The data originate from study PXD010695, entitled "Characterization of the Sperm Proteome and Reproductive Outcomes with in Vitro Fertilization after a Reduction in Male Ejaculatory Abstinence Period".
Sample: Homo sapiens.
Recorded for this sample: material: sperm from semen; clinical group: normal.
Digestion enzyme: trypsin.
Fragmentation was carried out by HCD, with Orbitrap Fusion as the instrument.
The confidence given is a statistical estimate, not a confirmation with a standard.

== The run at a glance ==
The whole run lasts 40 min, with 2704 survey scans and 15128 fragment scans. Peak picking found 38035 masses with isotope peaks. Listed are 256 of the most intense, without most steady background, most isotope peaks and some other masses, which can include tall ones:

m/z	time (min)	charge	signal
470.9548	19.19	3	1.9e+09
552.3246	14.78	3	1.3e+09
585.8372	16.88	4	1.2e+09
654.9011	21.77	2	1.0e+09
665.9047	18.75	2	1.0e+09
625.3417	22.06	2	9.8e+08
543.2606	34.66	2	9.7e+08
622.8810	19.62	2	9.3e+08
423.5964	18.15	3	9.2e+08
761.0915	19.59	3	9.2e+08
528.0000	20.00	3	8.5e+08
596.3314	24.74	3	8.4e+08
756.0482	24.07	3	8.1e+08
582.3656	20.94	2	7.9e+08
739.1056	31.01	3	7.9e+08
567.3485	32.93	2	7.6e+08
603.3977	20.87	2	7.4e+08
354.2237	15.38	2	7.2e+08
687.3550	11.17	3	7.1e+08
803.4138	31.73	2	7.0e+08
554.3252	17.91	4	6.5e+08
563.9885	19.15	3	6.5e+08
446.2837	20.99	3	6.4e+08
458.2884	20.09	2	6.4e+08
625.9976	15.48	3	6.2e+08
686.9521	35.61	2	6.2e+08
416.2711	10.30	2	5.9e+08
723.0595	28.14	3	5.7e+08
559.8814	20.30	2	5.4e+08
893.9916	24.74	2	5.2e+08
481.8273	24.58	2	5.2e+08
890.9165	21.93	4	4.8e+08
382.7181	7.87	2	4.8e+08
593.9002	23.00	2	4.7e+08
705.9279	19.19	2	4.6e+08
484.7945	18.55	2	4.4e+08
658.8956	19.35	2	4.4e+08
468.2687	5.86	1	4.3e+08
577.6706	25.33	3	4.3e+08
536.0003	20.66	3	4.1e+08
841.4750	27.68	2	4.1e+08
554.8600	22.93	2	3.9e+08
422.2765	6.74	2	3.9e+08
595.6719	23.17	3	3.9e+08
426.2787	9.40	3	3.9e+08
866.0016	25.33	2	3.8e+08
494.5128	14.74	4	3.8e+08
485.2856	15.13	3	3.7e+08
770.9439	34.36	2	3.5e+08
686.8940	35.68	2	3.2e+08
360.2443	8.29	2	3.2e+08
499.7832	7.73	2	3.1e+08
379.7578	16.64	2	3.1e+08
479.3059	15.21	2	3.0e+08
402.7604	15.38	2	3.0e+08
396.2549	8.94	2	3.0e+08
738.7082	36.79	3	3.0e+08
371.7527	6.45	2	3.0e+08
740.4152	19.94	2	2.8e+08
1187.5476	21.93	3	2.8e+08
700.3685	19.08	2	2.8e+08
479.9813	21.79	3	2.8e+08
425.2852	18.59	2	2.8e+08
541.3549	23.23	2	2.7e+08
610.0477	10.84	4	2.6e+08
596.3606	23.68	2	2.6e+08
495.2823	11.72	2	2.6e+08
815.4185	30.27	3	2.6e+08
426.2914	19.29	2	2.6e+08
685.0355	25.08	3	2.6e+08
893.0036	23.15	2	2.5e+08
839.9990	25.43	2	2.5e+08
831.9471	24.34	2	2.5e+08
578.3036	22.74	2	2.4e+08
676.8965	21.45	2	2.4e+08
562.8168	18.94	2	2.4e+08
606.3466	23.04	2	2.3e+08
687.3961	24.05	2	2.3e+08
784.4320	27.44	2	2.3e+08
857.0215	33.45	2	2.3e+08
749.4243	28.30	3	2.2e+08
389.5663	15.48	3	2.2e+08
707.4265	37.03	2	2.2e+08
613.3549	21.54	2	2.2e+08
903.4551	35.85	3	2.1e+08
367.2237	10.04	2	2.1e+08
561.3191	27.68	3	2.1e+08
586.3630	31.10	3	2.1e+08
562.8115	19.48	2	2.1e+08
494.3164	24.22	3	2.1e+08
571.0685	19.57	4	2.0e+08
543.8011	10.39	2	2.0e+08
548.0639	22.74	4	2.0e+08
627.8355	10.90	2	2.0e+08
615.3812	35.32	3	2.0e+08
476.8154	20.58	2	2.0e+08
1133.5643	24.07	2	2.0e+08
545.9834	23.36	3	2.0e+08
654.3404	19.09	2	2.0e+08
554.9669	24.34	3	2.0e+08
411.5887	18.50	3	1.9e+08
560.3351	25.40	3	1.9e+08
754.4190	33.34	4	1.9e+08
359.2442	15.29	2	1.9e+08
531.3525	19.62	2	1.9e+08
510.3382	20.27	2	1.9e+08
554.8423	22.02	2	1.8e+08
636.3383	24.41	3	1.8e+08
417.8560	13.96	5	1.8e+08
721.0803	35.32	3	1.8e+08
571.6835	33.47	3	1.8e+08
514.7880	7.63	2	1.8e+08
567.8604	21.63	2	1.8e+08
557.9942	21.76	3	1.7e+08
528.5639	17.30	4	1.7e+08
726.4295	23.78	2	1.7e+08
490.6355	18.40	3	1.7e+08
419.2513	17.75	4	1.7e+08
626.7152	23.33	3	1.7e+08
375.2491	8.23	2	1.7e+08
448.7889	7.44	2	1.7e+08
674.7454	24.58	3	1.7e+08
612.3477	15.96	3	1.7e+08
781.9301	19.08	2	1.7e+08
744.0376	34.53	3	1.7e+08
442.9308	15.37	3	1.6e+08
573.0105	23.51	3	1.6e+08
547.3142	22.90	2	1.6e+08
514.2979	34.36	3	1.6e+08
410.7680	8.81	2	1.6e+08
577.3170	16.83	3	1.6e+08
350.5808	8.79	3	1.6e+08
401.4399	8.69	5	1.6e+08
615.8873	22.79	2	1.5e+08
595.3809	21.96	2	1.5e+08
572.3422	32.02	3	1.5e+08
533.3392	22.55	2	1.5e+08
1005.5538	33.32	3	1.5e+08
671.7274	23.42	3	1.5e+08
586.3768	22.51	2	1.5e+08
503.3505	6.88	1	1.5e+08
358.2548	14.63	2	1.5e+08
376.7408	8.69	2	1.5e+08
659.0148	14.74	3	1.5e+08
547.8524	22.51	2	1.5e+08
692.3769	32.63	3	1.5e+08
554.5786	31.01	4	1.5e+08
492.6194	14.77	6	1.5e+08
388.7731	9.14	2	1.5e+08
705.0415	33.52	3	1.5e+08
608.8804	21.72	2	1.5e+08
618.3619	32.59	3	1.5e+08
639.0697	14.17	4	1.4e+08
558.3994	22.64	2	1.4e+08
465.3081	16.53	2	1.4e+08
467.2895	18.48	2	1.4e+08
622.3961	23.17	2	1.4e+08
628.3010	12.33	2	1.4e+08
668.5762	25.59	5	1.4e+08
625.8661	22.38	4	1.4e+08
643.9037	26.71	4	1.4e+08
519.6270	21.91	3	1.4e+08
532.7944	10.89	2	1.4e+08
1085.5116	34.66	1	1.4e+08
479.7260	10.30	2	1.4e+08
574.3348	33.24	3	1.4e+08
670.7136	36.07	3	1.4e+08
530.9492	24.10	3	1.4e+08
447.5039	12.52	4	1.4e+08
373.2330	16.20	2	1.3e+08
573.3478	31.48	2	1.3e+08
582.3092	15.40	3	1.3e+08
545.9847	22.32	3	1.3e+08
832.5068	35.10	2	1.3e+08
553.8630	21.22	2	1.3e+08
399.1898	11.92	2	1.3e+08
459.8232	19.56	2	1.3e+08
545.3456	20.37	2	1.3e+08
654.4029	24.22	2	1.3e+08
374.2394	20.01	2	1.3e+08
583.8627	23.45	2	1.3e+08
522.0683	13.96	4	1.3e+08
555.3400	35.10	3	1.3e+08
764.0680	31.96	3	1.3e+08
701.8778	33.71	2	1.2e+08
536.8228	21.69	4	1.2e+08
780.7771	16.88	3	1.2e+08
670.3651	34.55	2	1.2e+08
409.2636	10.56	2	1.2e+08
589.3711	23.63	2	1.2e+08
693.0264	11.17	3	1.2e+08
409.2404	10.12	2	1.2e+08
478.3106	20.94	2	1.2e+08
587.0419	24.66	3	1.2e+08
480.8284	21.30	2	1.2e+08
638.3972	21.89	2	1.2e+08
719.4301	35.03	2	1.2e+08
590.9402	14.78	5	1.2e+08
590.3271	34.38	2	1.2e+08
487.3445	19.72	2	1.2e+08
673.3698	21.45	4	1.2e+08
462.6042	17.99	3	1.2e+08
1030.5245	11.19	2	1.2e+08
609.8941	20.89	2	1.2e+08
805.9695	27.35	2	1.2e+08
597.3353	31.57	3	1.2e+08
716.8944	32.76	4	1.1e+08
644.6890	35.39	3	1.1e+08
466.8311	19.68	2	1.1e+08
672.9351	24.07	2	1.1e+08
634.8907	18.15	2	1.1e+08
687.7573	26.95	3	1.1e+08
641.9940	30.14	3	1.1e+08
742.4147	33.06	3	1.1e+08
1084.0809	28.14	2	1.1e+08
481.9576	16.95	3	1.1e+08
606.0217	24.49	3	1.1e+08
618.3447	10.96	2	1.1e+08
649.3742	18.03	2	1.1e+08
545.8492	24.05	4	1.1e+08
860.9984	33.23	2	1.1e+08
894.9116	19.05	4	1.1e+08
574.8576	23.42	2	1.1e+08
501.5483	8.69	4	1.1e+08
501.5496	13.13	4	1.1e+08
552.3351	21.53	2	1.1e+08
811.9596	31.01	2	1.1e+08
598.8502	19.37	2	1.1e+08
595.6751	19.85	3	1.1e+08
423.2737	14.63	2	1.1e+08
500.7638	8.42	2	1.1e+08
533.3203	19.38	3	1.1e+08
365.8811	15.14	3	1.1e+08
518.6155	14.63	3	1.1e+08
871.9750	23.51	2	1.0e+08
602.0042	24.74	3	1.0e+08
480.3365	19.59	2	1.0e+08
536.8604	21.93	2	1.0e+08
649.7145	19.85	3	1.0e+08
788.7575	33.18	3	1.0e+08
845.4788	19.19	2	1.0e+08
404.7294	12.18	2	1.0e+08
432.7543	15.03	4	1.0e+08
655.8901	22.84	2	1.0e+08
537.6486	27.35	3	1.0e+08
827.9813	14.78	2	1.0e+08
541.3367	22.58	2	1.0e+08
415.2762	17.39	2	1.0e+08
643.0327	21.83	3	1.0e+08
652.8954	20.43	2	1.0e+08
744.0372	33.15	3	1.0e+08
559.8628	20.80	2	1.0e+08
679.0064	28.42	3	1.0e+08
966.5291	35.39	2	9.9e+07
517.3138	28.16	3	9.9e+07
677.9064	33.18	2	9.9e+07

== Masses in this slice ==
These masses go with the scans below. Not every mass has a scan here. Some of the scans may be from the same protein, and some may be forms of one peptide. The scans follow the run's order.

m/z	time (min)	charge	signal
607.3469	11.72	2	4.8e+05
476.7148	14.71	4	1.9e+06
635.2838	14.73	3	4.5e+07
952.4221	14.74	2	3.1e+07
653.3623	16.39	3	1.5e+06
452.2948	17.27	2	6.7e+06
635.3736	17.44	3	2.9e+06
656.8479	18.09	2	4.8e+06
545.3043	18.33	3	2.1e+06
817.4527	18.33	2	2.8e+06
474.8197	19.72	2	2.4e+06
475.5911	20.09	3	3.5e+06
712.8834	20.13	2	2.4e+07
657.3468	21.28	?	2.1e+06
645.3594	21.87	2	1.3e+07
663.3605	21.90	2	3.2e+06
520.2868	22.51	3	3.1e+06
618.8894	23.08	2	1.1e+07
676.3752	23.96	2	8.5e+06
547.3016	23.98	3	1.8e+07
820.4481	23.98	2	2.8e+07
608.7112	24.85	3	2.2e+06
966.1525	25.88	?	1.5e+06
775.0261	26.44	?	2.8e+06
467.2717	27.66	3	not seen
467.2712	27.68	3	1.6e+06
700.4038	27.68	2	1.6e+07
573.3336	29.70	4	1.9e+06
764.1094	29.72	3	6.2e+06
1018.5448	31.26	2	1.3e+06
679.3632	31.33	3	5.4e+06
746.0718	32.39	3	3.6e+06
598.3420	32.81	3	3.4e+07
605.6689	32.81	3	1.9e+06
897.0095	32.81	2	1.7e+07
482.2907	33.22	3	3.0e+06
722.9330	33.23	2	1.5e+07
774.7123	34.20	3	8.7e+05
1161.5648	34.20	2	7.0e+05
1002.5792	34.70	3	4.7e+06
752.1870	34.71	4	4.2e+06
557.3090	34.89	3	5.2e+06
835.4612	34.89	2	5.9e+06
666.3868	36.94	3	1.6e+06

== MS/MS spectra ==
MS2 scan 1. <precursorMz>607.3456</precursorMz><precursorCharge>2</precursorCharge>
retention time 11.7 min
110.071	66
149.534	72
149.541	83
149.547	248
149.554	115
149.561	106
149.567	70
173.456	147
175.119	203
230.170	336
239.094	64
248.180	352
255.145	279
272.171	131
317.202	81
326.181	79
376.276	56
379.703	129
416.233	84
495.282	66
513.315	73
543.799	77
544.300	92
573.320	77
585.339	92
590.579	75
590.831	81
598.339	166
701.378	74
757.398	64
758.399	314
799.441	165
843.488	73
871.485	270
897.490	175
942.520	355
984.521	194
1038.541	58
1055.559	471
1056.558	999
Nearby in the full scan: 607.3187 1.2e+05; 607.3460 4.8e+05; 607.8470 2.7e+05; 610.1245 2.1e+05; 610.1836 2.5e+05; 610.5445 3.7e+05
Possible peptides: {"[+229.1629]-SGAQQGLAPR": 0.99}
Source protein: Coiled-coil domain-containing protein 9B (CCDC9B, Q6ZUT6)
Fragment matches: y1 175.119 | tag ion 230.170 | y2-17 255.145 | y2 272.171 | b1 317.202 | y3-17 326.181 | y5 513.315 | b4 573.320 | p-18^2 598.339 | b5 701.378 | b6 758.399 | a7 843.488 | b7 871.485 | y9 897.490 | b8 942.520

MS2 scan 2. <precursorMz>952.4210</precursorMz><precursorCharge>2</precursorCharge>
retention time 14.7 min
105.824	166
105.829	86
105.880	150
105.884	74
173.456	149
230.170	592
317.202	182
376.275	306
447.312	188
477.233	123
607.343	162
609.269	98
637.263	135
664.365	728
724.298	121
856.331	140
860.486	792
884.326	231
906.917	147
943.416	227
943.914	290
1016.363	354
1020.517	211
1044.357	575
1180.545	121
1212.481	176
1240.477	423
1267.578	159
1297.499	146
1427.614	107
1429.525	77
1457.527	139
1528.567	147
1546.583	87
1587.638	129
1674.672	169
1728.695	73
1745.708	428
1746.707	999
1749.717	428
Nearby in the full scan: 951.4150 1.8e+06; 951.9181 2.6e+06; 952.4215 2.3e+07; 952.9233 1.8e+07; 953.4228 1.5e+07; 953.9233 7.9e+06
Possible peptides: {"[+229.1629]-SC[+57.0215]C[+57.0215]SC[+57.0215]C[+57.0215]PVGC[+57.0215]AK[+229.1629]": 0.99}
Source protein: Metallothionein-2 (MT2A, P02795) (or a close relative)
Fragment matches: tag ion 230.170 | b1 317.202 | y1 376.275 | y2 447.312 | b2 477.233 | y3 607.343 | a3 609.269 | b3 637.263 | y4 664.365 | b4 724.298 | a5 856.331 | y6 860.486 | b5 884.326 | p-18^2 943.416 | p-17^2 943.914 | a6 1016.363 | y7 1020.517 | b6 1044.357 | y8 1180.545 | a8 1212.481 | b8 1240.477 | y9 1267.578 | b9 1297.499 | y10 1427.614 | a10 1429.525 | b10 1457.527 | b11 1528.567 | y11 1587.638

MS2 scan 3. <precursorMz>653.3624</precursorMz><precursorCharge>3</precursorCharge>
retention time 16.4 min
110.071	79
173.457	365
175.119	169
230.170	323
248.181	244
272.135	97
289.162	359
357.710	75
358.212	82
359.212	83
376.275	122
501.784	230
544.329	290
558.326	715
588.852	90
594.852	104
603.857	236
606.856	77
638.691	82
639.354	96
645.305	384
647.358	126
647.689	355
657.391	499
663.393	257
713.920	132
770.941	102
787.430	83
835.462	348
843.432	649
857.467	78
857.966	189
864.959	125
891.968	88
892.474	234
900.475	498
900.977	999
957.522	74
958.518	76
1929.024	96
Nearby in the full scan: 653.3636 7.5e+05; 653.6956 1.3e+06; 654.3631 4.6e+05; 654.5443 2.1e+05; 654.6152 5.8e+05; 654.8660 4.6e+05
Possible peptides: {"[+229.1629]-ENGDK[+229.1629]IPITNENR": 0.99}
Source protein: Ubiquitin-protein ligase E3A (UBE3A, Q05086)
Fragment matches: y1 175.119 | tag ion 230.170 | y2-17 272.135 | y2 289.162 | b1 359.212 | b5^2 501.784 | b6^2 558.326 | b7^2 606.856 | b4 645.305 | p-18^3 647.358 | p-17^3 647.689 | y9^2 657.391 | b8^2 663.393 | b9^2 713.920 | b10^2 770.941 | b11^2 835.462 | y7 843.432

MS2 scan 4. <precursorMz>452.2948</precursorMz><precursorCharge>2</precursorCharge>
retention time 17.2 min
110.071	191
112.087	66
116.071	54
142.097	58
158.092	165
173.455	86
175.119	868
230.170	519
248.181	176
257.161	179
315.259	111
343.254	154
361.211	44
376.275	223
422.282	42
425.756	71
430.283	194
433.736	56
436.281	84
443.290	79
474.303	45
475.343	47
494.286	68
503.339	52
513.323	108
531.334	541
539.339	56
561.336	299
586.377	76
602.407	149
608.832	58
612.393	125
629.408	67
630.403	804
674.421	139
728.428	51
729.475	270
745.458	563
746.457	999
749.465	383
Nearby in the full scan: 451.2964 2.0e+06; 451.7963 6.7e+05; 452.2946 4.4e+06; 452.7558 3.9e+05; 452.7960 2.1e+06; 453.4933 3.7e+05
Possible peptides: unidentified

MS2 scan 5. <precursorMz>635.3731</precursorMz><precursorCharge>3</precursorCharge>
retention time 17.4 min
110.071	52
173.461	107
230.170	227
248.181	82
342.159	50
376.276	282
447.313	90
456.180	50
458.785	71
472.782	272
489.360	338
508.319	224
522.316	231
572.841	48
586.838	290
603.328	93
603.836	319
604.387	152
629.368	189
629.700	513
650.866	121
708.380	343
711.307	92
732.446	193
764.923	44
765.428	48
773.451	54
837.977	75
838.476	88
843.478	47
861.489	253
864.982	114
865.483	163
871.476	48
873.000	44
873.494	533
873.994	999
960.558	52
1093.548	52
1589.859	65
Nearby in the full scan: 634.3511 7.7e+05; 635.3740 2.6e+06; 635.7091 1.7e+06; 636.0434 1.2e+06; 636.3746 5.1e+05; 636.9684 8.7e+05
Possible peptides: {"[+229.1629]-EK[+229.1629]NNVEQDLK[+229.1629]": 0.99}
Source protein: Epidermal growth factor receptor substrate 15 (EPS15, P42566)
Fragment matches: tag ion 230.170 | y1 376.276 | b4^2 472.782 | y2 489.360 | b5^2 522.316 | b6^2 586.838 | y3 604.387 | p-18^3 629.368 | p-17^3 629.700 | b7^2 650.866 | b8^2 708.380 | y4 732.446 | b9^2 764.923 | b9^2 M+1 765.428 | y9^2 773.451 | y5-18 843.478 | y5 861.489 | y6 960.558

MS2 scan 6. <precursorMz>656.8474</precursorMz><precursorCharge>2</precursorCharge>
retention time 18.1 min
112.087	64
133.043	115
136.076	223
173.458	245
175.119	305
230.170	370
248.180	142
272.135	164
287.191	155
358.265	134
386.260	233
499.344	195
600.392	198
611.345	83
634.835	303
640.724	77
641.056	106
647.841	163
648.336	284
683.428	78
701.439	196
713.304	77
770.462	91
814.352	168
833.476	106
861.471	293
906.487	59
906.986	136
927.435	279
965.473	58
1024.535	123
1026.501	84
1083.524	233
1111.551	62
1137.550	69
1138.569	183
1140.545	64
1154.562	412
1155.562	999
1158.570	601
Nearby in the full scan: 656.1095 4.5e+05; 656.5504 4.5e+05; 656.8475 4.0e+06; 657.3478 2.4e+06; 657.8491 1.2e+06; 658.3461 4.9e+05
Possible peptides: {"[+229.1629]-GVLTTC[+57.0215]YNR": 0.99}
Source protein: EARP and GARP complex-interacting protein 1 (EIPR1, Q53HC9)
Fragment matches: Imm-R-17 112.087 | Imm-C(cam) 133.043 | Imm-Y 136.076 | y1 175.119 | tag ion 230.170 | y2-17 272.135 | b1 287.191 | a2 358.265 | b2 386.260 | b3 499.344 | b4 600.392 | p-18^2 647.841 | p-17^2 648.336 | b5-18 683.428 | b5 701.439 | y5 713.304 | y6 814.352 | a6 833.476 | b6 861.471 | y7 927.435 | b7 1024.535 | y8 1026.501 | b8 1138.569

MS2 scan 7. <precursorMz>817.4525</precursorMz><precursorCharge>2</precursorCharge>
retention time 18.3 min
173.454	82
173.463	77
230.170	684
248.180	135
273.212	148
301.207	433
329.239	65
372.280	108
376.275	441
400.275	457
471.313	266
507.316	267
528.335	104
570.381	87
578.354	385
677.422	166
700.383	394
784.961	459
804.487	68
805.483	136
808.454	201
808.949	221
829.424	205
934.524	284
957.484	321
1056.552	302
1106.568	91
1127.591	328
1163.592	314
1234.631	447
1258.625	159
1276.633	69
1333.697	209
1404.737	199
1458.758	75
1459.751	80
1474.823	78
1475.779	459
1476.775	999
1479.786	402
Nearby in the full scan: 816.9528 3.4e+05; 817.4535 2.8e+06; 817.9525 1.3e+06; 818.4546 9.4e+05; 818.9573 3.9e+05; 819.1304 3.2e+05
Possible peptides: {"[+229.1629]-AVAGGDEQVAMK[+229.1629]": 0.99}
Source protein: RanBP-type and C3HC4-type zinc finger-containing protein 1 (RBCK1, Q9BYM8)
Fragment matches: tag ion 230.170 | a1 273.212 | b1 301.207 | a2 372.280 | y1 376.275 | b2 400.275 | b3 471.313 | y2 507.316 | b4 528.335 | y3 578.354 | y4 677.422 | b6 700.383 | y5 805.483 | p-18^2 808.454 | p-18^2 M+1 808.949 | b7 829.424 | y6 934.524 | b8 957.484 | b9 1056.552 | y8 1106.568 | b10 1127.591 | y9 1163.592 | y10 1234.631 | b11 1258.625 | y11 1333.697

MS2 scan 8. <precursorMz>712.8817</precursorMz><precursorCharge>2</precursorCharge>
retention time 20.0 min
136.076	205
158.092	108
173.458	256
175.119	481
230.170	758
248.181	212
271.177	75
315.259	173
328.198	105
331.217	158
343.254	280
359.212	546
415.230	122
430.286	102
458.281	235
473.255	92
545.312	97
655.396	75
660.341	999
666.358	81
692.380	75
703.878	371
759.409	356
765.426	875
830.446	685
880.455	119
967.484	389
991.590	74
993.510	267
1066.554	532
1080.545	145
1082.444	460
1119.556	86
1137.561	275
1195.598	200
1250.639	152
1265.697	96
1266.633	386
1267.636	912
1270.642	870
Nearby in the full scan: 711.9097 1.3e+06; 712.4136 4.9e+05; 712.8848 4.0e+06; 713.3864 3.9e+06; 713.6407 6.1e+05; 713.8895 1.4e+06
Possible peptides: {"[+229.1629]-EVSDVAYSGIR": 0.99}
Source protein: Calicin (CCIN, Q13939)
Fragment matches: Imm-Y 136.076 | y1-17 158.092 | y1 175.119 | tag ion 230.170 | y2-17 271.177 | y3-17 328.198 | a1 331.217 | b1 359.212 | y4-17 415.230 | a2 430.286 | b2 458.281 | b3 545.312 | b4 660.341 | y6 666.358 | p-18^2 703.878 | b5 759.409 | y7 765.426 | b6 830.446 | y8 880.455 | y9 967.484 | b7 993.510 | y10 1066.554 | b8 1080.545 | b9-18 1119.556 | b9 1137.561 | b10 1250.639

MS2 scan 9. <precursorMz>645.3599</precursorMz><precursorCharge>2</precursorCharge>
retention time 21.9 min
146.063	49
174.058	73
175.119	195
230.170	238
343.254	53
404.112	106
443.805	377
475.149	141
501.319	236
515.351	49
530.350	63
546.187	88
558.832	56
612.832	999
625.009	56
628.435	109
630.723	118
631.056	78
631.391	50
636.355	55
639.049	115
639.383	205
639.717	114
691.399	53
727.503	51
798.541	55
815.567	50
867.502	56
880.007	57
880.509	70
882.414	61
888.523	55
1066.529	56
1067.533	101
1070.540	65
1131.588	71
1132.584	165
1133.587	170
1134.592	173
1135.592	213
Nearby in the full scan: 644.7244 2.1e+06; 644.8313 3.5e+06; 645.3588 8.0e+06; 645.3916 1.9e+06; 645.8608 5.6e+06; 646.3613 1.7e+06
Possible peptides: {"[+42.0106]-MDDAAVLK[+229.1629]R": 0.99}
Source protein: Testis-specific serine/threonine-protein kinase 1 (TSSK1B, Q9BXA7)
Fragment matches: a1 146.063 | b1 174.058 | y1 175.119 | tag ion 230.170 | b3 404.112 | y6^2 443.805 | b4 475.149 | y7^2 501.319 | y2-17 515.351 | b5 546.187 | y8^2 558.832 | y3-17 628.435 | p-18^2 636.355 | y4-17 727.503 | y5-17 798.541 | y5 815.567

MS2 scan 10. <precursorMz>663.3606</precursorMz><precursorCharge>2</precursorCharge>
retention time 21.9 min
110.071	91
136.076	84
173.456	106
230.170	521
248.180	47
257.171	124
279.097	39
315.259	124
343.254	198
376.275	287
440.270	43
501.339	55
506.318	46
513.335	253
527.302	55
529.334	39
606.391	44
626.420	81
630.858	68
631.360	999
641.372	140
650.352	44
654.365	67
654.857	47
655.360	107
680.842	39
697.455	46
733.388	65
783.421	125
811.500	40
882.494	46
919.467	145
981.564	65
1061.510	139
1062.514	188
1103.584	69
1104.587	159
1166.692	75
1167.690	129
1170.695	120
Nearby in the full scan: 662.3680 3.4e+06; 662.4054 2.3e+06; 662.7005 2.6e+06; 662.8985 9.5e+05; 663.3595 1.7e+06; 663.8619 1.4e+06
Possible peptides: {"[+229.1629]-IWM[+15.9949]C[+57.0215]GGK[+229.1629]": 0.98}
Source protein: Polypeptide N-acetylgalactosaminyltransferase 11 (GALNT11, Q8NCW6)
Fragment matches: tag ion 230.170 | a1 315.259 | b1 343.254 | y1 376.275 | a2 501.339 | b2 529.334 | p-64^2 631.360 | y4 650.352 | p-18^2 654.365 | p-17^2 654.857 | y5-64 733.388 | y6-64 919.467

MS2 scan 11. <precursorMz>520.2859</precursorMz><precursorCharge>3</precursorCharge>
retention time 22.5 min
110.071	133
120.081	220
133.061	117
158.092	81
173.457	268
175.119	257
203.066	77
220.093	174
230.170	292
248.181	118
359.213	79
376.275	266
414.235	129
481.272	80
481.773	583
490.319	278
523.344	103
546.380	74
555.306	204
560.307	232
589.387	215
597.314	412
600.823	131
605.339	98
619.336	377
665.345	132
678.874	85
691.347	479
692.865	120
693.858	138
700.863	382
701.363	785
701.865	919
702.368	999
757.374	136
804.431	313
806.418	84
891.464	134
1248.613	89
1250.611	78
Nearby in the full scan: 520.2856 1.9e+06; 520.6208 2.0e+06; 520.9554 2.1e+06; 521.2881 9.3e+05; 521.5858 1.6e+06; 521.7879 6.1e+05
Possible peptides: {"[+229.1629]-EMK[+229.1629]DFQFR": 0.98}
Source protein: Nuclear pore complex protein Nup214 (NUP214, P35658)
Fragment matches: Imm-F 120.081 | y1-17 158.092 | y1 175.119 | tag ion 230.170 | b1 359.213 | b4^2 481.773 | b5^2 555.306 | y4 597.314 | y7^2 600.823 | b6^2 619.336 | b7^2 692.865

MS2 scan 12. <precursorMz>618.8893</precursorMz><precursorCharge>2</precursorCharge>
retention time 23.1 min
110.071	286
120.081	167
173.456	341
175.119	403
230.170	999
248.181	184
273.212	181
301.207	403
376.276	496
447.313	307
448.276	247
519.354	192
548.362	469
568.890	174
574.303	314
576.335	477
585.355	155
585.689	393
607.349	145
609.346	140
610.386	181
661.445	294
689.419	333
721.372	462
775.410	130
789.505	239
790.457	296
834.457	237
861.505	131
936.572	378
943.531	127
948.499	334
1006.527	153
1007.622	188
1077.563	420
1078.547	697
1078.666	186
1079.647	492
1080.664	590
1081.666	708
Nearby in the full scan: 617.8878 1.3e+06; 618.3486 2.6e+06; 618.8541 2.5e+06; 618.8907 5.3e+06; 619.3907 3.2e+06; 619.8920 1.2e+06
Possible peptides: {"[+229.1629]-AFQITAK[+229.1629]": 0.99}
Source protein: Maestro heat-like repeat-containing protein family member 2B (MROH2B, Q7Z745)
Fragment matches: Imm-F 120.081 | tag ion 230.170 | a1 273.212 | b1 301.207 | y1 376.276 | y2 447.313 | b2 448.276 | y3 548.362 | b3 576.335 | y4 661.445 | b4 689.419 | y5 789.505 | b6 861.505 | y6 936.572
Looks chimeric with: [+229.1629]-SEQFINLR, charge 2, m/z 618.35; its peaks: y1 175.119 | b3 574.303 | b4 721.372 | y6 790.457 | b5 834.457 | b6 948.499

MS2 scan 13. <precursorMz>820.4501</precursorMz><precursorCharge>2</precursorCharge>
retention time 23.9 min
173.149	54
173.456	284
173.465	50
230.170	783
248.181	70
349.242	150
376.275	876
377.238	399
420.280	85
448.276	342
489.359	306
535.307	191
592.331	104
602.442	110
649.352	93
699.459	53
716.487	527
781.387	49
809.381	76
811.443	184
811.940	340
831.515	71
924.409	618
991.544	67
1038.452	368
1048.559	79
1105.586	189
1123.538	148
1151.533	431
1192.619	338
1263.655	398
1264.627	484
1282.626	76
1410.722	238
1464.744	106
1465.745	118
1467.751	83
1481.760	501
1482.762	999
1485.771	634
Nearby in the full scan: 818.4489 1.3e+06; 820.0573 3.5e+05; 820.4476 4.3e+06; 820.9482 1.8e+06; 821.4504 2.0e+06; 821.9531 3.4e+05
Possible peptides: {"[+229.1629]-FASGGC[+57.0215]DNLIK[+229.1629]": 0.99}
Source protein: Protein SEC13 homolog (SEC13, P55735)
Fragment matches: tag ion 230.170 | a1 349.242 | y1 376.275 | b1 377.238 | a2 420.280 | b2 448.276 | y2 489.359 | b3 535.307 | b4 592.331 | y3 602.442 | b5 649.352 | y4-17 699.459 | y4 716.487 | a6 781.387 | b6 809.381 | p-18^2 811.443 | p-17^2 811.940 | y5 831.515 | b7 924.409 | y6 991.544 | b8 1038.452 | y7 1048.559 | y8 1105.586 | a9 1123.538 | b9 1151.533 | y9 1192.619 | y10 1263.655 | b10 1264.627

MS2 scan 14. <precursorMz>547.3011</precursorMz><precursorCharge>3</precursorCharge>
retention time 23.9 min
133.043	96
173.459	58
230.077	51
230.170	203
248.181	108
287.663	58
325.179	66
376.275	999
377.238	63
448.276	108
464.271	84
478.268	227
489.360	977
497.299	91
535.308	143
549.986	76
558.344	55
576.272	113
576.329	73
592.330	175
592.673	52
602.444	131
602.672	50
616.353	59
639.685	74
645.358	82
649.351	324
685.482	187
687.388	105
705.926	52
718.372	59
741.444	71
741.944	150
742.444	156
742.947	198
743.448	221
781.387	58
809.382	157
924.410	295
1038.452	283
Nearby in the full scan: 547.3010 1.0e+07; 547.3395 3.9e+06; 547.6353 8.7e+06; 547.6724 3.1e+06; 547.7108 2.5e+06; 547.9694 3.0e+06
The same neutral mass as scan 13, in a different charge state and at about the same time. The peaks in common include that scan's b4, b5, b6, b7, b8, y1, y2 and y3.
Possible peptides: {"[+229.1629]-FASGGC[+57.0215]DNLIK[+229.1629]": 0.99}
Source protein: Protein SEC13 homolog (SEC13, P55735)
Fragment matches: Imm-C(cam) 133.043 | int DN 230.077 | tag ion 230.170 | y1 376.275 | b1 377.238 | b2 448.276 | y2 489.360 | b3 535.308 | b4 592.330 | y3 602.444 | b5 649.351 | a6 781.387 | b6 809.382 | b7 924.410 | b8 1038.452

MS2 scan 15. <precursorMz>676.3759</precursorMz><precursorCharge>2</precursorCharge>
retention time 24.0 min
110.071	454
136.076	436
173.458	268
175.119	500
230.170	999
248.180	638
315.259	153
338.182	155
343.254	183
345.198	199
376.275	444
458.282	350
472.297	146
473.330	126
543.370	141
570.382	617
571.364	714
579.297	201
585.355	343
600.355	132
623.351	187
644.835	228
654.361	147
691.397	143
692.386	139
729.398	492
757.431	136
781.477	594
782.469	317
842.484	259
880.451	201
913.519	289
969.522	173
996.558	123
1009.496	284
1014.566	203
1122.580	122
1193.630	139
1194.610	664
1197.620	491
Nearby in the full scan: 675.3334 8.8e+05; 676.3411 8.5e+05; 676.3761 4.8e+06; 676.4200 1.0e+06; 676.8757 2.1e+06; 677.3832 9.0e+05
Possible peptides: {"[+229.1629]-LEQEIATYR": 0.99}
Source protein: Keratin, type I cytoskeletal 13 (KRT13, P13646) (or a close relative), a common contaminant
Fragment matches: Imm-Y 136.076 | y1 175.119 | tag ion 230.170 | a1 315.259 | y2 338.182 | b1 343.254 | b2 472.297 | b3 600.355 | y5 623.351 | b4 729.398 | b5 842.484 | y7 880.451 | b6 913.519 | b7-18 996.558 | y8 1009.496 | b7 1014.566

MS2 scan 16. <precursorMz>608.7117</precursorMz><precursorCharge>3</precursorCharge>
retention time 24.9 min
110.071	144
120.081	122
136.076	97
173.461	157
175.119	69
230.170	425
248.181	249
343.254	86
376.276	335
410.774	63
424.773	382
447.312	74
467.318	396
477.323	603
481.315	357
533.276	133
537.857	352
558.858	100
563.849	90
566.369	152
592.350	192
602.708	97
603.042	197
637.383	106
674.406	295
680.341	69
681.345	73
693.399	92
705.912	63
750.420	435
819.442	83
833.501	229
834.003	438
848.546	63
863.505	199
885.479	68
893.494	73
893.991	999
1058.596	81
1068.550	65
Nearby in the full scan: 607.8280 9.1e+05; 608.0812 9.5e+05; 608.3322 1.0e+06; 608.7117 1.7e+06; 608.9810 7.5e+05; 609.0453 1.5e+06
Possible peptides: {"[+229.1629]-K[+229.1629]FNILGTN[+0.9840]TK[+229.1629]": 0.99}
Source protein: Signal transducer and activator of transcription 3 (STAT3, P40763)
Fragment matches: Imm-F 120.081 | tag ion 230.170 | y1 376.276 | b3^2 424.773 | y2 477.323 | b4^2 481.315 | b5^2 537.857 | b6^2 566.369 | y3 592.350 | p-18^3 602.708 | p-17^3 603.042 | b8^2 674.406 | y4 693.399 | y5 750.420 | b3 848.546 | y6 863.505

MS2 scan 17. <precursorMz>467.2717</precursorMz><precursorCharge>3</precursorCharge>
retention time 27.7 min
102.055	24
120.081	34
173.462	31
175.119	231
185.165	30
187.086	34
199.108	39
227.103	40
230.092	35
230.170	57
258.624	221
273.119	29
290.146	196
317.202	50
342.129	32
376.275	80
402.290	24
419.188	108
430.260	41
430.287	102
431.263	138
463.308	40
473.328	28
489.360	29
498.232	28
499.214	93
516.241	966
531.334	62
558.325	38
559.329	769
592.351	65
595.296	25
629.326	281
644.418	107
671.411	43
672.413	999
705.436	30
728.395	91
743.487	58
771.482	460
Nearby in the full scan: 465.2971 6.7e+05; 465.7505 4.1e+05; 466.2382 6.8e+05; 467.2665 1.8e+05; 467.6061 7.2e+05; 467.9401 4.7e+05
Possible peptides: {"[+229.1629]-SIELVLPEDR": 0.99}
Source protein: Arrestin domain-containing protein 5 (ARRDC5, A6NEK1)
Fragment matches: Imm-E 102.055 | y1 175.119 | int PE-28 199.108 | int PE 227.103 | tag ion 230.170 | y4^2 258.624 | y2-17 273.119 | y2 290.146 | b1 317.202 | int PED 342.129 | a2 402.290 | y3 419.188 | b2 430.287 | y4-18 498.232 | y4-17 499.214 | y4 516.241 | a3 531.334 | b3 559.329 | y5 629.326 | a4 644.418 | b4 672.413 | y6 728.395 | a5 743.487 | b5 771.482

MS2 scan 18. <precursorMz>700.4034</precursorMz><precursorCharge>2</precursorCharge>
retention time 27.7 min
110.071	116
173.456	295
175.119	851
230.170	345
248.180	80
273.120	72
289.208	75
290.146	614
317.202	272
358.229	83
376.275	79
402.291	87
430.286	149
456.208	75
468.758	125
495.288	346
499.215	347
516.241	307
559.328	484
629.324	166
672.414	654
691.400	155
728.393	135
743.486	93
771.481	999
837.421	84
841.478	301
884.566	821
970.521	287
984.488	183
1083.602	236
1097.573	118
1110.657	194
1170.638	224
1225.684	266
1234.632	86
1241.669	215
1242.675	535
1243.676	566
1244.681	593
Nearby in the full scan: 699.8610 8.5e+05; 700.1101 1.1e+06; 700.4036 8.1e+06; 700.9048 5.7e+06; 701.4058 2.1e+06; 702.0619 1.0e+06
The same neutral mass as scan 17, at another charge and at about the same time. Shared peaks include that scan's b3, b4, b5, y1, y2, y4, y5 and y6.
Possible peptides: {"[+229.1629]-SIELVLPEDR": 0.99}
Source protein: Arrestin domain-containing protein 5 (ARRDC5, A6NEK1)
Fragment matches: y1 175.119 | tag ion 230.170 | y2-17 273.120 | a1 289.208 | y2 290.146 | b1 317.202 | a2 402.291 | b2 430.286 | y4-17 499.215 | y4 516.241 | b3 559.328 | y5 629.324 | b4 672.414 | p-18^2 691.400 | y6 728.393 | a5 743.486 | b5 771.481 | y7 841.478 | b6 884.566 | y8 970.521 | y9 1083.602 | b8 1110.657 | b9 1225.684
Looks chimeric with: [+229.1629]-QHIVNDMNPGNLHLFINAYNSR, charge 4, m/z 699.86; its peaks: b2 495.288 | y7 837.421 | y8 984.488 | y9 1097.573 | y10 1234.632

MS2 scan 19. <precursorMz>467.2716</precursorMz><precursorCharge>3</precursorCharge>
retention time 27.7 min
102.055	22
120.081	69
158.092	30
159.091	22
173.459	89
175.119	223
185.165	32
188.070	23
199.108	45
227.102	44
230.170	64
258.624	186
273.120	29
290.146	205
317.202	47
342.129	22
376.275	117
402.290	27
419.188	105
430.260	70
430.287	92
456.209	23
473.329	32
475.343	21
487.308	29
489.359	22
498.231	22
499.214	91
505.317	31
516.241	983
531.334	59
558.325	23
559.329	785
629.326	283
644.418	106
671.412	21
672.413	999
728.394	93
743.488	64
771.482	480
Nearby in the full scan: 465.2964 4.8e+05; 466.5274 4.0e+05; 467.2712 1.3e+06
The same precursor as scan 17 and at about the same time. Shared peaks include that scan's b5, y1, y2, y3, y4, y4^2, y5 and y6.
Possible peptides: {"[+229.1629]-SIELVLPEDR": 0.99}
Source protein: Arrestin domain-containing protein 5 (ARRDC5, A6NEK1)
Fragment matches: Imm-E 102.055 | y1-17 158.092 | y1 175.119 | int PE-28 199.108 | int PE 227.102 | tag ion 230.170 | y4^2 258.624 | y2-17 273.120 | y2 290.146 | b1 317.202 | int PED 342.129 | a2 402.290 | y3 419.188 | b2 430.287 | y4-18 498.231 | y4-17 499.214 | y4 516.241 | a3 531.334 | b3 559.329 | y5 629.326 | a4 644.418 | b4 672.413 | y6 728.394 | a5 743.488 | b5 771.482

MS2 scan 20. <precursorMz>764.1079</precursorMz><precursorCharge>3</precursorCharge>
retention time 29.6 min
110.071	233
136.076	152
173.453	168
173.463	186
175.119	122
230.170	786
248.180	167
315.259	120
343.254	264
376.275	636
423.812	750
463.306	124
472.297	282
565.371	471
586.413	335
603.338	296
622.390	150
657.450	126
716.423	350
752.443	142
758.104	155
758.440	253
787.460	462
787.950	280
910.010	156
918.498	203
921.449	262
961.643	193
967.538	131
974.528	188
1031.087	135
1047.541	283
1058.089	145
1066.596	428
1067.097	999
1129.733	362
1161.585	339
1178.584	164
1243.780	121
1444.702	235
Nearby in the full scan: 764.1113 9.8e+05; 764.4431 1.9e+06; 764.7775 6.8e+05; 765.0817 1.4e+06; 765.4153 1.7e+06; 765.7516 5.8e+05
Possible peptides: {"[+229.1629]-LEMIAMENPADLK[+229.1629]K[+229.1629]": 0.99}
Source protein: Ubiquitin-protein ligase E3A (UBE3A, Q05086)
Fragment matches: tag ion 230.170 | a1 315.259 | b1 343.254 | y1 376.275 | y3^2 423.812 | b2 472.297 | y6^2 565.371 | b3 603.338 | y7^2 622.390 | b4 716.423 | p-18^3 758.104 | p-17^3 758.440 | b5 787.460 | y10^2 787.950 | y12^2 910.010 | b6 918.498 | y4 961.643 | y13^2 974.528 | b7 1047.541 | y6 1129.733 | b8 1161.585 | y7 1243.780 | b11 1444.702

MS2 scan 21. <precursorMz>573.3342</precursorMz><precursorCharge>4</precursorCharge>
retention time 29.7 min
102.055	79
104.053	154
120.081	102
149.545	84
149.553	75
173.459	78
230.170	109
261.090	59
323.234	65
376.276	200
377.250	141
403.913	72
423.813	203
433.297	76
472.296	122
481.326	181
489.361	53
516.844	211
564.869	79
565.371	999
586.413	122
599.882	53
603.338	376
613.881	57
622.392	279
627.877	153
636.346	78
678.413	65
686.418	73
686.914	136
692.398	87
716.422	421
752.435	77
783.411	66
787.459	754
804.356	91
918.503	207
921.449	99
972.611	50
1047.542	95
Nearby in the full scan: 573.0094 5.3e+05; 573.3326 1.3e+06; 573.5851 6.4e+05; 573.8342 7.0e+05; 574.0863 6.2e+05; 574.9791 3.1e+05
The same neutral mass as scan 20, at another charge and at about the same time. The peaks in common include that scan's b4, b5, b6, b7, y1, y3^2, y6^2 and y7^2.
Possible peptides: {"[+229.1629]-LEMIAMENPADLK[+229.1629]K[+229.1629]": 0.98}
Source protein: Ubiquitin-protein ligase E3A (UBE3A, Q05086)
Fragment matches: Imm-E 102.055 | Imm-M 104.053 | tag ion 230.170 | int EM 261.090 | y1 376.276 | y6^3 377.250 | y3^2 423.813 | b2 472.296 | y4^2 481.326 | y5^2 516.844 | y6^2 565.371 | b3 603.338 | y7-17^2 613.881 | y7^2 622.392 | y8^2 686.914 | b4 716.422 | y9^2 752.435 | b5 787.459 | b6 918.503 | b7 1047.542

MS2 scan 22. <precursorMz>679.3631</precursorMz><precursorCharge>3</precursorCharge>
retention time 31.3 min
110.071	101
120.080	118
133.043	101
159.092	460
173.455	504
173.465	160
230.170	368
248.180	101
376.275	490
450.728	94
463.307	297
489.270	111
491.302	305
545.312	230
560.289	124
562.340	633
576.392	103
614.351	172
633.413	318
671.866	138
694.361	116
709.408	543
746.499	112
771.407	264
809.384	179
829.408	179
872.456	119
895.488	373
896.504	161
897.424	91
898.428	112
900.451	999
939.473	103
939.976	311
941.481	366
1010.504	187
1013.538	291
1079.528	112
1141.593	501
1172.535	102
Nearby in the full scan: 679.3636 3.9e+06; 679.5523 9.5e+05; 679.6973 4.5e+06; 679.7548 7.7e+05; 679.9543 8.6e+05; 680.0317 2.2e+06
Possible peptides: {"[+229.1629]-VESPEEIQWFADK[+229.1629]": 0.99}
Source protein: Citramalyl-CoA lyase, mitochondrial (CLYBL, Q8N0X4)
Fragment matches: Imm-F 120.080 | Imm-W 159.092 | tag ion 230.170 | y1 376.275 | y2 491.302 | b3 545.312 | y3 562.340 | y4 709.408 | b5 771.407 | a6 872.456 | y5 895.488 | b6 900.451 | b7 1013.538 | b8 1141.593

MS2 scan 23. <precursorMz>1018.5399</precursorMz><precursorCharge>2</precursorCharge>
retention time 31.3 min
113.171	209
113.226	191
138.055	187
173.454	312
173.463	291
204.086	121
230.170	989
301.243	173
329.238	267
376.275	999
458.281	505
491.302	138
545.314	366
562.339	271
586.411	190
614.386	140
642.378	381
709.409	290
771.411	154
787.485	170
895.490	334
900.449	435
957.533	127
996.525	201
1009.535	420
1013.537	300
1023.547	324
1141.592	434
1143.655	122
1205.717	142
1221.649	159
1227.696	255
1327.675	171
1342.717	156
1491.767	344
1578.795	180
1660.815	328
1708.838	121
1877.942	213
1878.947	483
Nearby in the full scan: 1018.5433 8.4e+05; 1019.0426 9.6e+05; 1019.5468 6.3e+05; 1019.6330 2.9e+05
The same neutral mass as scan 22, at another charge and at about the same time. Recurring here: scan 22's b6, b7, b8, y1, y2, y3, y4 and y5.
Possible peptides: {"[+229.1629]-VESPEEIQWFADK[+229.1629]": 0.99}
Source protein: Citramalyl-CoA lyase, mitochondrial (CLYBL, Q8N0X4)
Fragment matches: tag ion 230.170 | a1 301.243 | b1 329.238 | y1 376.275 | b2 458.281 | y2 491.302 | b3 545.314 | y3 562.339 | y4 709.409 | b5 771.411 | y5 895.490 | b6 900.449 | p-18^2 1009.535 | b7 1013.537 | y6 1023.547 | b8 1141.592 | b9 1327.675 | y10 1491.767 | y11 1578.795 | b12 1660.815
Looks chimeric with: [+229.1629]-AGGAGVPAFYTPTGYGTLVQEGGSPIK[+229.1629], charge 3, m/z 1018.56; its peaks: y3 586.411 | b6 642.378 | y6 787.485 | b9 957.533 | y9 1143.655 | b11 1221.649

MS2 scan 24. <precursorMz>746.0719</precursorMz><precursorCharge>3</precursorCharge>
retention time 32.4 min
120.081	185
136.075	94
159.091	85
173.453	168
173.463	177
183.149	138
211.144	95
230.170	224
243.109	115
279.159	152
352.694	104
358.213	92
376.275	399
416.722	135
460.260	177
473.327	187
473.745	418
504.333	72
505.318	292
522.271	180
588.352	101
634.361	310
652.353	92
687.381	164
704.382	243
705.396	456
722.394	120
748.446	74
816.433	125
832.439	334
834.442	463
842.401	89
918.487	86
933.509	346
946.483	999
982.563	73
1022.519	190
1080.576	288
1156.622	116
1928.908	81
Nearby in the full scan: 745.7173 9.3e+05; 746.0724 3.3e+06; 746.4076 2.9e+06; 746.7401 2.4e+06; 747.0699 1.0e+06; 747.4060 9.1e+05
Possible peptides: {"[+229.1629]-ETPFQNPLFVEAEEK[+229.1629]": 0.99}
Source protein: Arrestin domain-containing protein 5 (ARRDC5, A6NEK1)
Fragment matches: Imm-F 120.081 | int PL-28 183.149 | int PL 211.144 | tag ion 230.170 | int QN 243.109 | int PLF 358.213 | y1 376.275 | b2 460.260 | y2 505.318 | y3 634.361 | y4-18 687.381 | b4 704.382 | y4 705.396 | y5-18 816.433 | b5 832.439 | y5 834.442 | a6 918.487 | y6 933.509 | b6 946.483 | y7 1080.576 | b8 1156.622

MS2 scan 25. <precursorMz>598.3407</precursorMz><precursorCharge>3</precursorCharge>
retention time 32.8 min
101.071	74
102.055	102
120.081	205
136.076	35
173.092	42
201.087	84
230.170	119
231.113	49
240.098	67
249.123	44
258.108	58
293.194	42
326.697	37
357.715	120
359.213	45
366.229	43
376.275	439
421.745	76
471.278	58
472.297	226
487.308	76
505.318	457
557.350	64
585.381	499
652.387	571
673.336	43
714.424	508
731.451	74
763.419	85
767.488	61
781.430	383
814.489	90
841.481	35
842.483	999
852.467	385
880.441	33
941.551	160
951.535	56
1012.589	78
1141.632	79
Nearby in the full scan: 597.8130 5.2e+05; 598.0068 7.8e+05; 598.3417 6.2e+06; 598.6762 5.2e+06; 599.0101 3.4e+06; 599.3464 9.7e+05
Possible peptides: {"[+229.1629]-ELLEQVAEFEK[+229.1629]": 0.99}
Source protein: Leucine zipper transcription factor-like protein 1 (LZTFL1, Q9NQ48)
Fragment matches: Imm-Q 101.071 | Imm-E 102.055 | Imm-F 120.081 | int AE-28 173.092 | int AE 201.087 | tag ion 230.170 | int EQ-18 240.098 | int EQ 258.108 | y3^2 326.697 | b1 359.213 | y1 376.275 | b2 472.297 | y2-18 487.308 | y2 505.318 | b3 585.381 | y3 652.387 | b4 714.424 | y4-18 763.419 | y4 781.430 | a5 814.489 | b5 842.483 | y5 852.467 | b6 941.551 | y6 951.535 | b7 1012.589 | b8 1141.632

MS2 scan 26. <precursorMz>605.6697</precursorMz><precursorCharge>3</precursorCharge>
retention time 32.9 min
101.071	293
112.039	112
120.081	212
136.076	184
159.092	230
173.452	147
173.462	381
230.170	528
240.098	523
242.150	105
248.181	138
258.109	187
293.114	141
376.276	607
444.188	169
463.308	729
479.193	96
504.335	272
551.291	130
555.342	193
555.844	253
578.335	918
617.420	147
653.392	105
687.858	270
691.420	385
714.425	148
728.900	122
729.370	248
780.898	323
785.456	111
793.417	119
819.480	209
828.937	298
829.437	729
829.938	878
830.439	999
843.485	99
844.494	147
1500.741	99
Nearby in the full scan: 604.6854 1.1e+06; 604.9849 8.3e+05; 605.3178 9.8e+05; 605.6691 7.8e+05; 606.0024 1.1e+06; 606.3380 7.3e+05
Possible peptides: no confident match

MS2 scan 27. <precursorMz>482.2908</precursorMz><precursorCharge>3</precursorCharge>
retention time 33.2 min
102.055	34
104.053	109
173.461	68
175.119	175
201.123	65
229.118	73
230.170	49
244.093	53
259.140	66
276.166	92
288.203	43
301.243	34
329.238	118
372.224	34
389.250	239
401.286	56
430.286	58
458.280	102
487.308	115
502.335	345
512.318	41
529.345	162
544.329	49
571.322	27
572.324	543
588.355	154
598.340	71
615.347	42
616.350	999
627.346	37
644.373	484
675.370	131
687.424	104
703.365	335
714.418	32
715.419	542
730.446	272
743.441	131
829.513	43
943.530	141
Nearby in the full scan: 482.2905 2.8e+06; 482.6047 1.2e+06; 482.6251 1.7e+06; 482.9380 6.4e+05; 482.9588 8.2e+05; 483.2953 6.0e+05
Possible peptides: {"[+229.1629]-VTGEVLDILTR": 0.99}
Source protein: Flotillin-1 (FLOT1, O75955)
Fragment matches: Imm-E 102.055 | y1 175.119 | int EV-28 201.123 | int EV 229.118 | tag ion 230.170 | y2-17 259.140 | y2 276.166 | a1 301.243 | b1 329.238 | y3-17 372.224 | y3 389.250 | b2 430.286 | b3 487.308 | y4 502.335 | a4 588.355 | b4-18 598.340 | b4 616.350 | a5 687.424 | b5 715.419 | y6 730.446 | y7 829.513 | b7 943.530

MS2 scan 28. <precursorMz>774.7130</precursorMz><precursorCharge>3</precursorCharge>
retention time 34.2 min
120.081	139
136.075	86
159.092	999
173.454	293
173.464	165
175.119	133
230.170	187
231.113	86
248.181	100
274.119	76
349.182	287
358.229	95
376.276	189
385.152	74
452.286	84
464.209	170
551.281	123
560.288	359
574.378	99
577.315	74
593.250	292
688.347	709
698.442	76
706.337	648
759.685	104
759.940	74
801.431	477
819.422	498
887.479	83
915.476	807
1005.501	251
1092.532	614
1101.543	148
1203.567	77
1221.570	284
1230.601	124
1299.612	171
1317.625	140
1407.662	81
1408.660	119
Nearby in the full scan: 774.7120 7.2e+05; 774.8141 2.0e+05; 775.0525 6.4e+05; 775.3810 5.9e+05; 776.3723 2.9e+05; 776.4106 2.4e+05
Possible peptides: {"[+229.1629]-QSDQINWESWLLEDSSR": 0.99}
Source protein: Nuclear pore complex protein Nup214 (NUP214, P35658)
Fragment matches: Imm-W 159.092 | y1 175.119 | tag ion 230.170 | int SW 274.119 | y3 349.182 | b1 358.229 | y4 464.209 | b3 560.288 | y5 593.250 | b4 688.347 | y6 706.337 | b5 801.431 | y7 819.422 | a6 887.479 | b6 915.476 | y8 1005.501 | y9 1092.532 | b7 1101.543 | y10-18 1203.567 | y10 1221.570 | b8 1230.601 | b9-18 1299.612 | b9 1317.625 | y11 1407.662 | y11 M+1 1408.660

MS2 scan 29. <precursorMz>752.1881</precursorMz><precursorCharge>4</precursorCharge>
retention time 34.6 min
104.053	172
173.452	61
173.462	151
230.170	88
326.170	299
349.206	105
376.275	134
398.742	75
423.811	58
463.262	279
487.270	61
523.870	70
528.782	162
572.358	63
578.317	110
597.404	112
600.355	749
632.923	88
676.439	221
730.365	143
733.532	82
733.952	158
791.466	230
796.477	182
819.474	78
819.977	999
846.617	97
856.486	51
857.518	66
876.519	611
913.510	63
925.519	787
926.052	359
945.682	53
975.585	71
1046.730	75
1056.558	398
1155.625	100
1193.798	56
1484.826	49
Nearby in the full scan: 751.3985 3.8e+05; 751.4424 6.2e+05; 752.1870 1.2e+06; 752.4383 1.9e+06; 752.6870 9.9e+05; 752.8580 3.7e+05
Possible peptides: {"[+229.1629]-AEGIPVEMVVIGDDSAFTVLK[+229.1629]K[+229.1629]": 0.99}
Source protein: Triokinase/FMN cyclase (TKFC, Q3LXA3)
Fragment matches: Imm-M 104.053 | tag ion 230.170 | int PVE 326.170 | y1 376.275 | y3^2 423.811 | b3 487.270 | y5^2 523.870 | a4 572.358 | y6^2 597.404 | b4 600.355 | y7^2 632.923 | y8^2 676.439 | y2 733.532 | y9^2 733.952 | y10^2 791.466 | b6 796.477 | y11^2 819.977 | y3 846.617 | y12^2 876.519 | b7 925.519 | y13^2 926.052 | y4 945.682 | y14^2 975.585 | y5 1046.730 | b8 1056.558 | b9 1155.625 | y6 1193.798

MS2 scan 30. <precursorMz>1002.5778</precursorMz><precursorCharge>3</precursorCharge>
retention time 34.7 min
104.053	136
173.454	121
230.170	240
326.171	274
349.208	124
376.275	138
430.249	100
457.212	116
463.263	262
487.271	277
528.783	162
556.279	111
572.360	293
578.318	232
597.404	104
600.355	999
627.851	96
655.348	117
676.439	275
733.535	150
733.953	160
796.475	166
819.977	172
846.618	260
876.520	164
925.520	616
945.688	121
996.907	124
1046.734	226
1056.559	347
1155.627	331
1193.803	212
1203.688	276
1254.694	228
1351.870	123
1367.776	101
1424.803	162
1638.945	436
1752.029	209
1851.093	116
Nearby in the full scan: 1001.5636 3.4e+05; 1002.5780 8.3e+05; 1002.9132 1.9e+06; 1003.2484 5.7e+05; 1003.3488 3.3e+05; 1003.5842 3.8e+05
The same neutral mass as scan 29, at another charge and at about the same time. Recurring here: scan 29's y4, y5, y6, y6^2, y8^2, y9^2, y11^2 and y12^2.
Possible peptides: {"[+229.1629]-AEGIPVEMVVIGDDSAFTVLK[+229.1629]K[+229.1629]": 0.99}
Source protein: Triokinase/FMN cyclase (TKFC, Q3LXA3)
Fragment matches: Imm-M 104.053 | tag ion 230.170 | int PVE 326.171 | y1 376.275 | b2 430.249 | int PVEM 457.212 | b3 487.271 | int PVEMV 556.279 | a4 572.360 | y6^2 597.404 | b4 600.355 | int PVEMVV 655.348 | y8^2 676.439 | y2 733.535 | y9^2 733.953 | b6 796.475 | y11^2 819.977 | y3 846.618 | y12^2 876.520 | b7 925.520 | y4 945.688 | p-17^3 996.907 | y5 1046.734 | b8 1056.559 | b9 1155.627 | y6 1193.803 | y18^2 1203.688 | b10 1254.694 | y8 1351.870 | b11 1367.776 | b12 1424.803 | y11 1638.945 | y12 1752.029 | y13 1851.093

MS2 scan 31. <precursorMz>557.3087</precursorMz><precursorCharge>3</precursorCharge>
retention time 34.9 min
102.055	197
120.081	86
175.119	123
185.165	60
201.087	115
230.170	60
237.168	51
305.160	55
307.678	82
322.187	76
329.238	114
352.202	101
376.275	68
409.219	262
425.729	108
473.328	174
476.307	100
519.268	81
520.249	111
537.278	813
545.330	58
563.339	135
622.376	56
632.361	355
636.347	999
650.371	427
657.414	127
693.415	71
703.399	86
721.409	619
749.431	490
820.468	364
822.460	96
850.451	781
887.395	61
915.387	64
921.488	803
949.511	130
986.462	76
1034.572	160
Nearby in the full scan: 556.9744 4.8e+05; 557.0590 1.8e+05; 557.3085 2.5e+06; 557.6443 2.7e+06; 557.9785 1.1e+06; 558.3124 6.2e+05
Possible peptides: {"[+229.1629]-VFSSAEALVQSFR": 0.99}
Source protein: Ubiquitin-protein ligase E3A (UBE3A, Q05086)
Fragment matches: Imm-E 102.055 | Imm-F 120.081 | y1 175.119 | int AE 201.087 | tag ion 230.170 | y2-17 305.160 | y2 322.187 | b1 329.238 | y3 409.219 | b2 476.307 | y4-18 519.268 | y4-17 520.249 | y4 537.278 | b3-18 545.330 | b3 563.339 | a4 622.376 | b4-18 632.361 | y5 636.347 | b4 650.371 | a5 693.415 | b5-18 703.399 | b5 721.409 | y6 749.431 | y7 820.468 | a6 822.460 | b6 850.451 | b7 921.488 | y8 949.511 | b8 1034.572

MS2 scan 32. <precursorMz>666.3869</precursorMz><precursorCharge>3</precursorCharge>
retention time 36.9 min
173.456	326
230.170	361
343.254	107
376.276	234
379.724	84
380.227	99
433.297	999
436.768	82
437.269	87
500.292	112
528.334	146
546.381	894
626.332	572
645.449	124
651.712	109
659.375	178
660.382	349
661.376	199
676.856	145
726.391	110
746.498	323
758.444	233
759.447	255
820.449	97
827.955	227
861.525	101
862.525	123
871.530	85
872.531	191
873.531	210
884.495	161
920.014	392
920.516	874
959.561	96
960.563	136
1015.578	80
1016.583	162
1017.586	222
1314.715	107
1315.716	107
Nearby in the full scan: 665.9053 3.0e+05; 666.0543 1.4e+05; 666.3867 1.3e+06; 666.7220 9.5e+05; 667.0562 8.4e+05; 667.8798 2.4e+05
Possible peptides: {"[+229.1629]-LLENAQEHSTVIGK[+229.1629]": 0.90}
Source protein: Gap junction alpha-3 protein (GJA3, Q9Y6H8)
Fragment matches: tag ion 230.170 | b1 343.254 | y1 376.276 | y2 433.297 | y3 546.381 | b9^2 626.332 | y4 645.449 | p-18^3 660.382 | b10^2 676.856 | b11^2 726.391 | y5 746.498 | y13^2 827.955

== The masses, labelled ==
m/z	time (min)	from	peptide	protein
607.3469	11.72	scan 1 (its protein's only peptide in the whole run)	[+229.1629]-SGAQQGLAPR	CCDC9B (rests on one peptide)
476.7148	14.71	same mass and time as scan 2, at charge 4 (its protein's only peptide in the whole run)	[+229.1629]-SC[+57.0215]C[+57.0215]SC[+57.0215]C[+57.0215]PVGC[+57.0215]AK[+229.1629]	MT2A (or a close relative) (rests on one peptide)
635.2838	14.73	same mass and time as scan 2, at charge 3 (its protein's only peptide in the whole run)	[+229.1629]-SC[+57.0215]C[+57.0215]SC[+57.0215]C[+57.0215]PVGC[+57.0215]AK[+229.1629]	MT2A (or a close relative) (rests on one peptide)
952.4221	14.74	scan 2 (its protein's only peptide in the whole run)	[+229.1629]-SC[+57.0215]C[+57.0215]SC[+57.0215]C[+57.0215]PVGC[+57.0215]AK[+229.1629]	MT2A (or a close relative) (rests on one peptide)
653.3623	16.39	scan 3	[+229.1629]-ENGDK[+229.1629]IPITNENR	UBE3A
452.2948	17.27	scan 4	no label	-
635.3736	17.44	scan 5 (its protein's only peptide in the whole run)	[+229.1629]-EK[+229.1629]NNVEQDLK[+229.1629]	EPS15 (rests on one peptide)
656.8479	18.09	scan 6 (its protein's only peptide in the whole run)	[+229.1629]-GVLTTC[+57.0215]YNR	EIPR1 (rests on one peptide)
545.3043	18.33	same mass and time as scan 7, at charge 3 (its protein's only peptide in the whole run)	[+229.1629]-AVAGGDEQVAMK[+229.1629]	RBCK1 (rests on one peptide)
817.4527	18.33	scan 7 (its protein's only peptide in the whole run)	[+229.1629]-AVAGGDEQVAMK[+229.1629]	RBCK1 (rests on one peptide)
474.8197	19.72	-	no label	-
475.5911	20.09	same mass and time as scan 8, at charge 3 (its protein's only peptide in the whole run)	[+229.1629]-EVSDVAYSGIR	CCIN (rests on one peptide)
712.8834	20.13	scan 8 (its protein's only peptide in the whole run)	[+229.1629]-EVSDVAYSGIR	CCIN (rests on one peptide)
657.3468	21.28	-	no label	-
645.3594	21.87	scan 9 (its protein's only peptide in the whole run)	[+42.0106]-MDDAAVLK[+229.1629]R	TSSK1B (rests on one peptide)
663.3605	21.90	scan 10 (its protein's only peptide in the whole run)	[+229.1629]-IWM[+15.9949]C[+57.0215]GGK[+229.1629]	GALNT11 (rests on one peptide)
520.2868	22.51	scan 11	[+229.1629]-EMK[+229.1629]DFQFR	NUP214
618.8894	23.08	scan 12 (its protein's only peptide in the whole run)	[+229.1629]-AFQITAK[+229.1629]	MROH2B (rests on one peptide)
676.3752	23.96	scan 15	[+229.1629]-LEQEIATYR	KRT13 (or a close relative), a contaminant
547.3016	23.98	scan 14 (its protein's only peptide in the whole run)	[+229.1629]-FASGGC[+57.0215]DNLIK[+229.1629]	SEC13 (rests on one peptide)
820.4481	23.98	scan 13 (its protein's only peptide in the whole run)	[+229.1629]-FASGGC[+57.0215]DNLIK[+229.1629]	SEC13 (rests on one peptide)
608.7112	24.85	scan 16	[+229.1629]-K[+229.1629]FNILGTN[+0.9840]TK[+229.1629]	STAT3
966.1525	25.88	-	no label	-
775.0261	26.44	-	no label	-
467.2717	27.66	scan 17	[+229.1629]-SIELVLPEDR	ARRDC5
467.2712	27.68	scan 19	[+229.1629]-SIELVLPEDR	ARRDC5
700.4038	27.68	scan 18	[+229.1629]-SIELVLPEDR	ARRDC5
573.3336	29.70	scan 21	[+229.1629]-LEMIAMENPADLK[+229.1629]K[+229.1629]	UBE3A
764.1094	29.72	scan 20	[+229.1629]-LEMIAMENPADLK[+229.1629]K[+229.1629]	UBE3A
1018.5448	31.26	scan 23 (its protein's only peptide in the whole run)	[+229.1629]-VESPEEIQWFADK[+229.1629]	CLYBL (rests on one peptide)
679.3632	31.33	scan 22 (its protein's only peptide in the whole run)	[+229.1629]-VESPEEIQWFADK[+229.1629]	CLYBL (rests on one peptide)
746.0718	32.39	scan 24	[+229.1629]-ETPFQNPLFVEAEEK[+229.1629]	ARRDC5
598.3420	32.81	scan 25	[+229.1629]-ELLEQVAEFEK[+229.1629]	LZTFL1
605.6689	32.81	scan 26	no label	-
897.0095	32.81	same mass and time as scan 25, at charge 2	[+229.1629]-ELLEQVAEFEK[+229.1629]	LZTFL1
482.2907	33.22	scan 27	[+229.1629]-VTGEVLDILTR	FLOT1
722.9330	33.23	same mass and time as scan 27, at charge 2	[+229.1629]-VTGEVLDILTR	FLOT1
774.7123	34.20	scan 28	[+229.1629]-QSDQINWESWLLEDSSR	NUP214
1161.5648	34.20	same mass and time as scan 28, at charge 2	[+229.1629]-QSDQINWESWLLEDSSR	NUP214
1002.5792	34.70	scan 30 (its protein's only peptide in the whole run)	[+229.1629]-AEGIPVEMVVIGDDSAFTVLK[+229.1629]K[+229.1629]	TKFC (rests on one peptide)
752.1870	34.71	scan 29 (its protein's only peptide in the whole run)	[+229.1629]-AEGIPVEMVVIGDDSAFTVLK[+229.1629]K[+229.1629]	TKFC (rests on one peptide)
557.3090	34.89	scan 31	[+229.1629]-VFSSAEALVQSFR	UBE3A
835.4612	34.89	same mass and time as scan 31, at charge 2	[+229.1629]-VFSSAEALVQSFR	UBE3A
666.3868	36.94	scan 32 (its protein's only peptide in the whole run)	[+229.1629]-LLENAQEHSTVIGK[+229.1629]	GJA3 (rests on one peptide)

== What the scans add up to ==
- Scans 3, 20, 21 and 31: 3 peptides of Ubiquitin-protein ligase E3A (UBE3A, Q05086). These scans cover residues 156-168, 540-553 and 698-710 of its 875 residues.
- Scans 11 and 28: 2 peptides of Nuclear pore complex protein Nup214 (NUP214, P35658). These scans cover residues 13-20 and 332-348 of its 2090 residues.
- Scans 17, 18, 19 and 24: 2 peptides of Arrestin domain-containing protein 5 (ARRDC5, A6NEK1). These scans cover residues 20-29 and 163-177 of its 342 residues.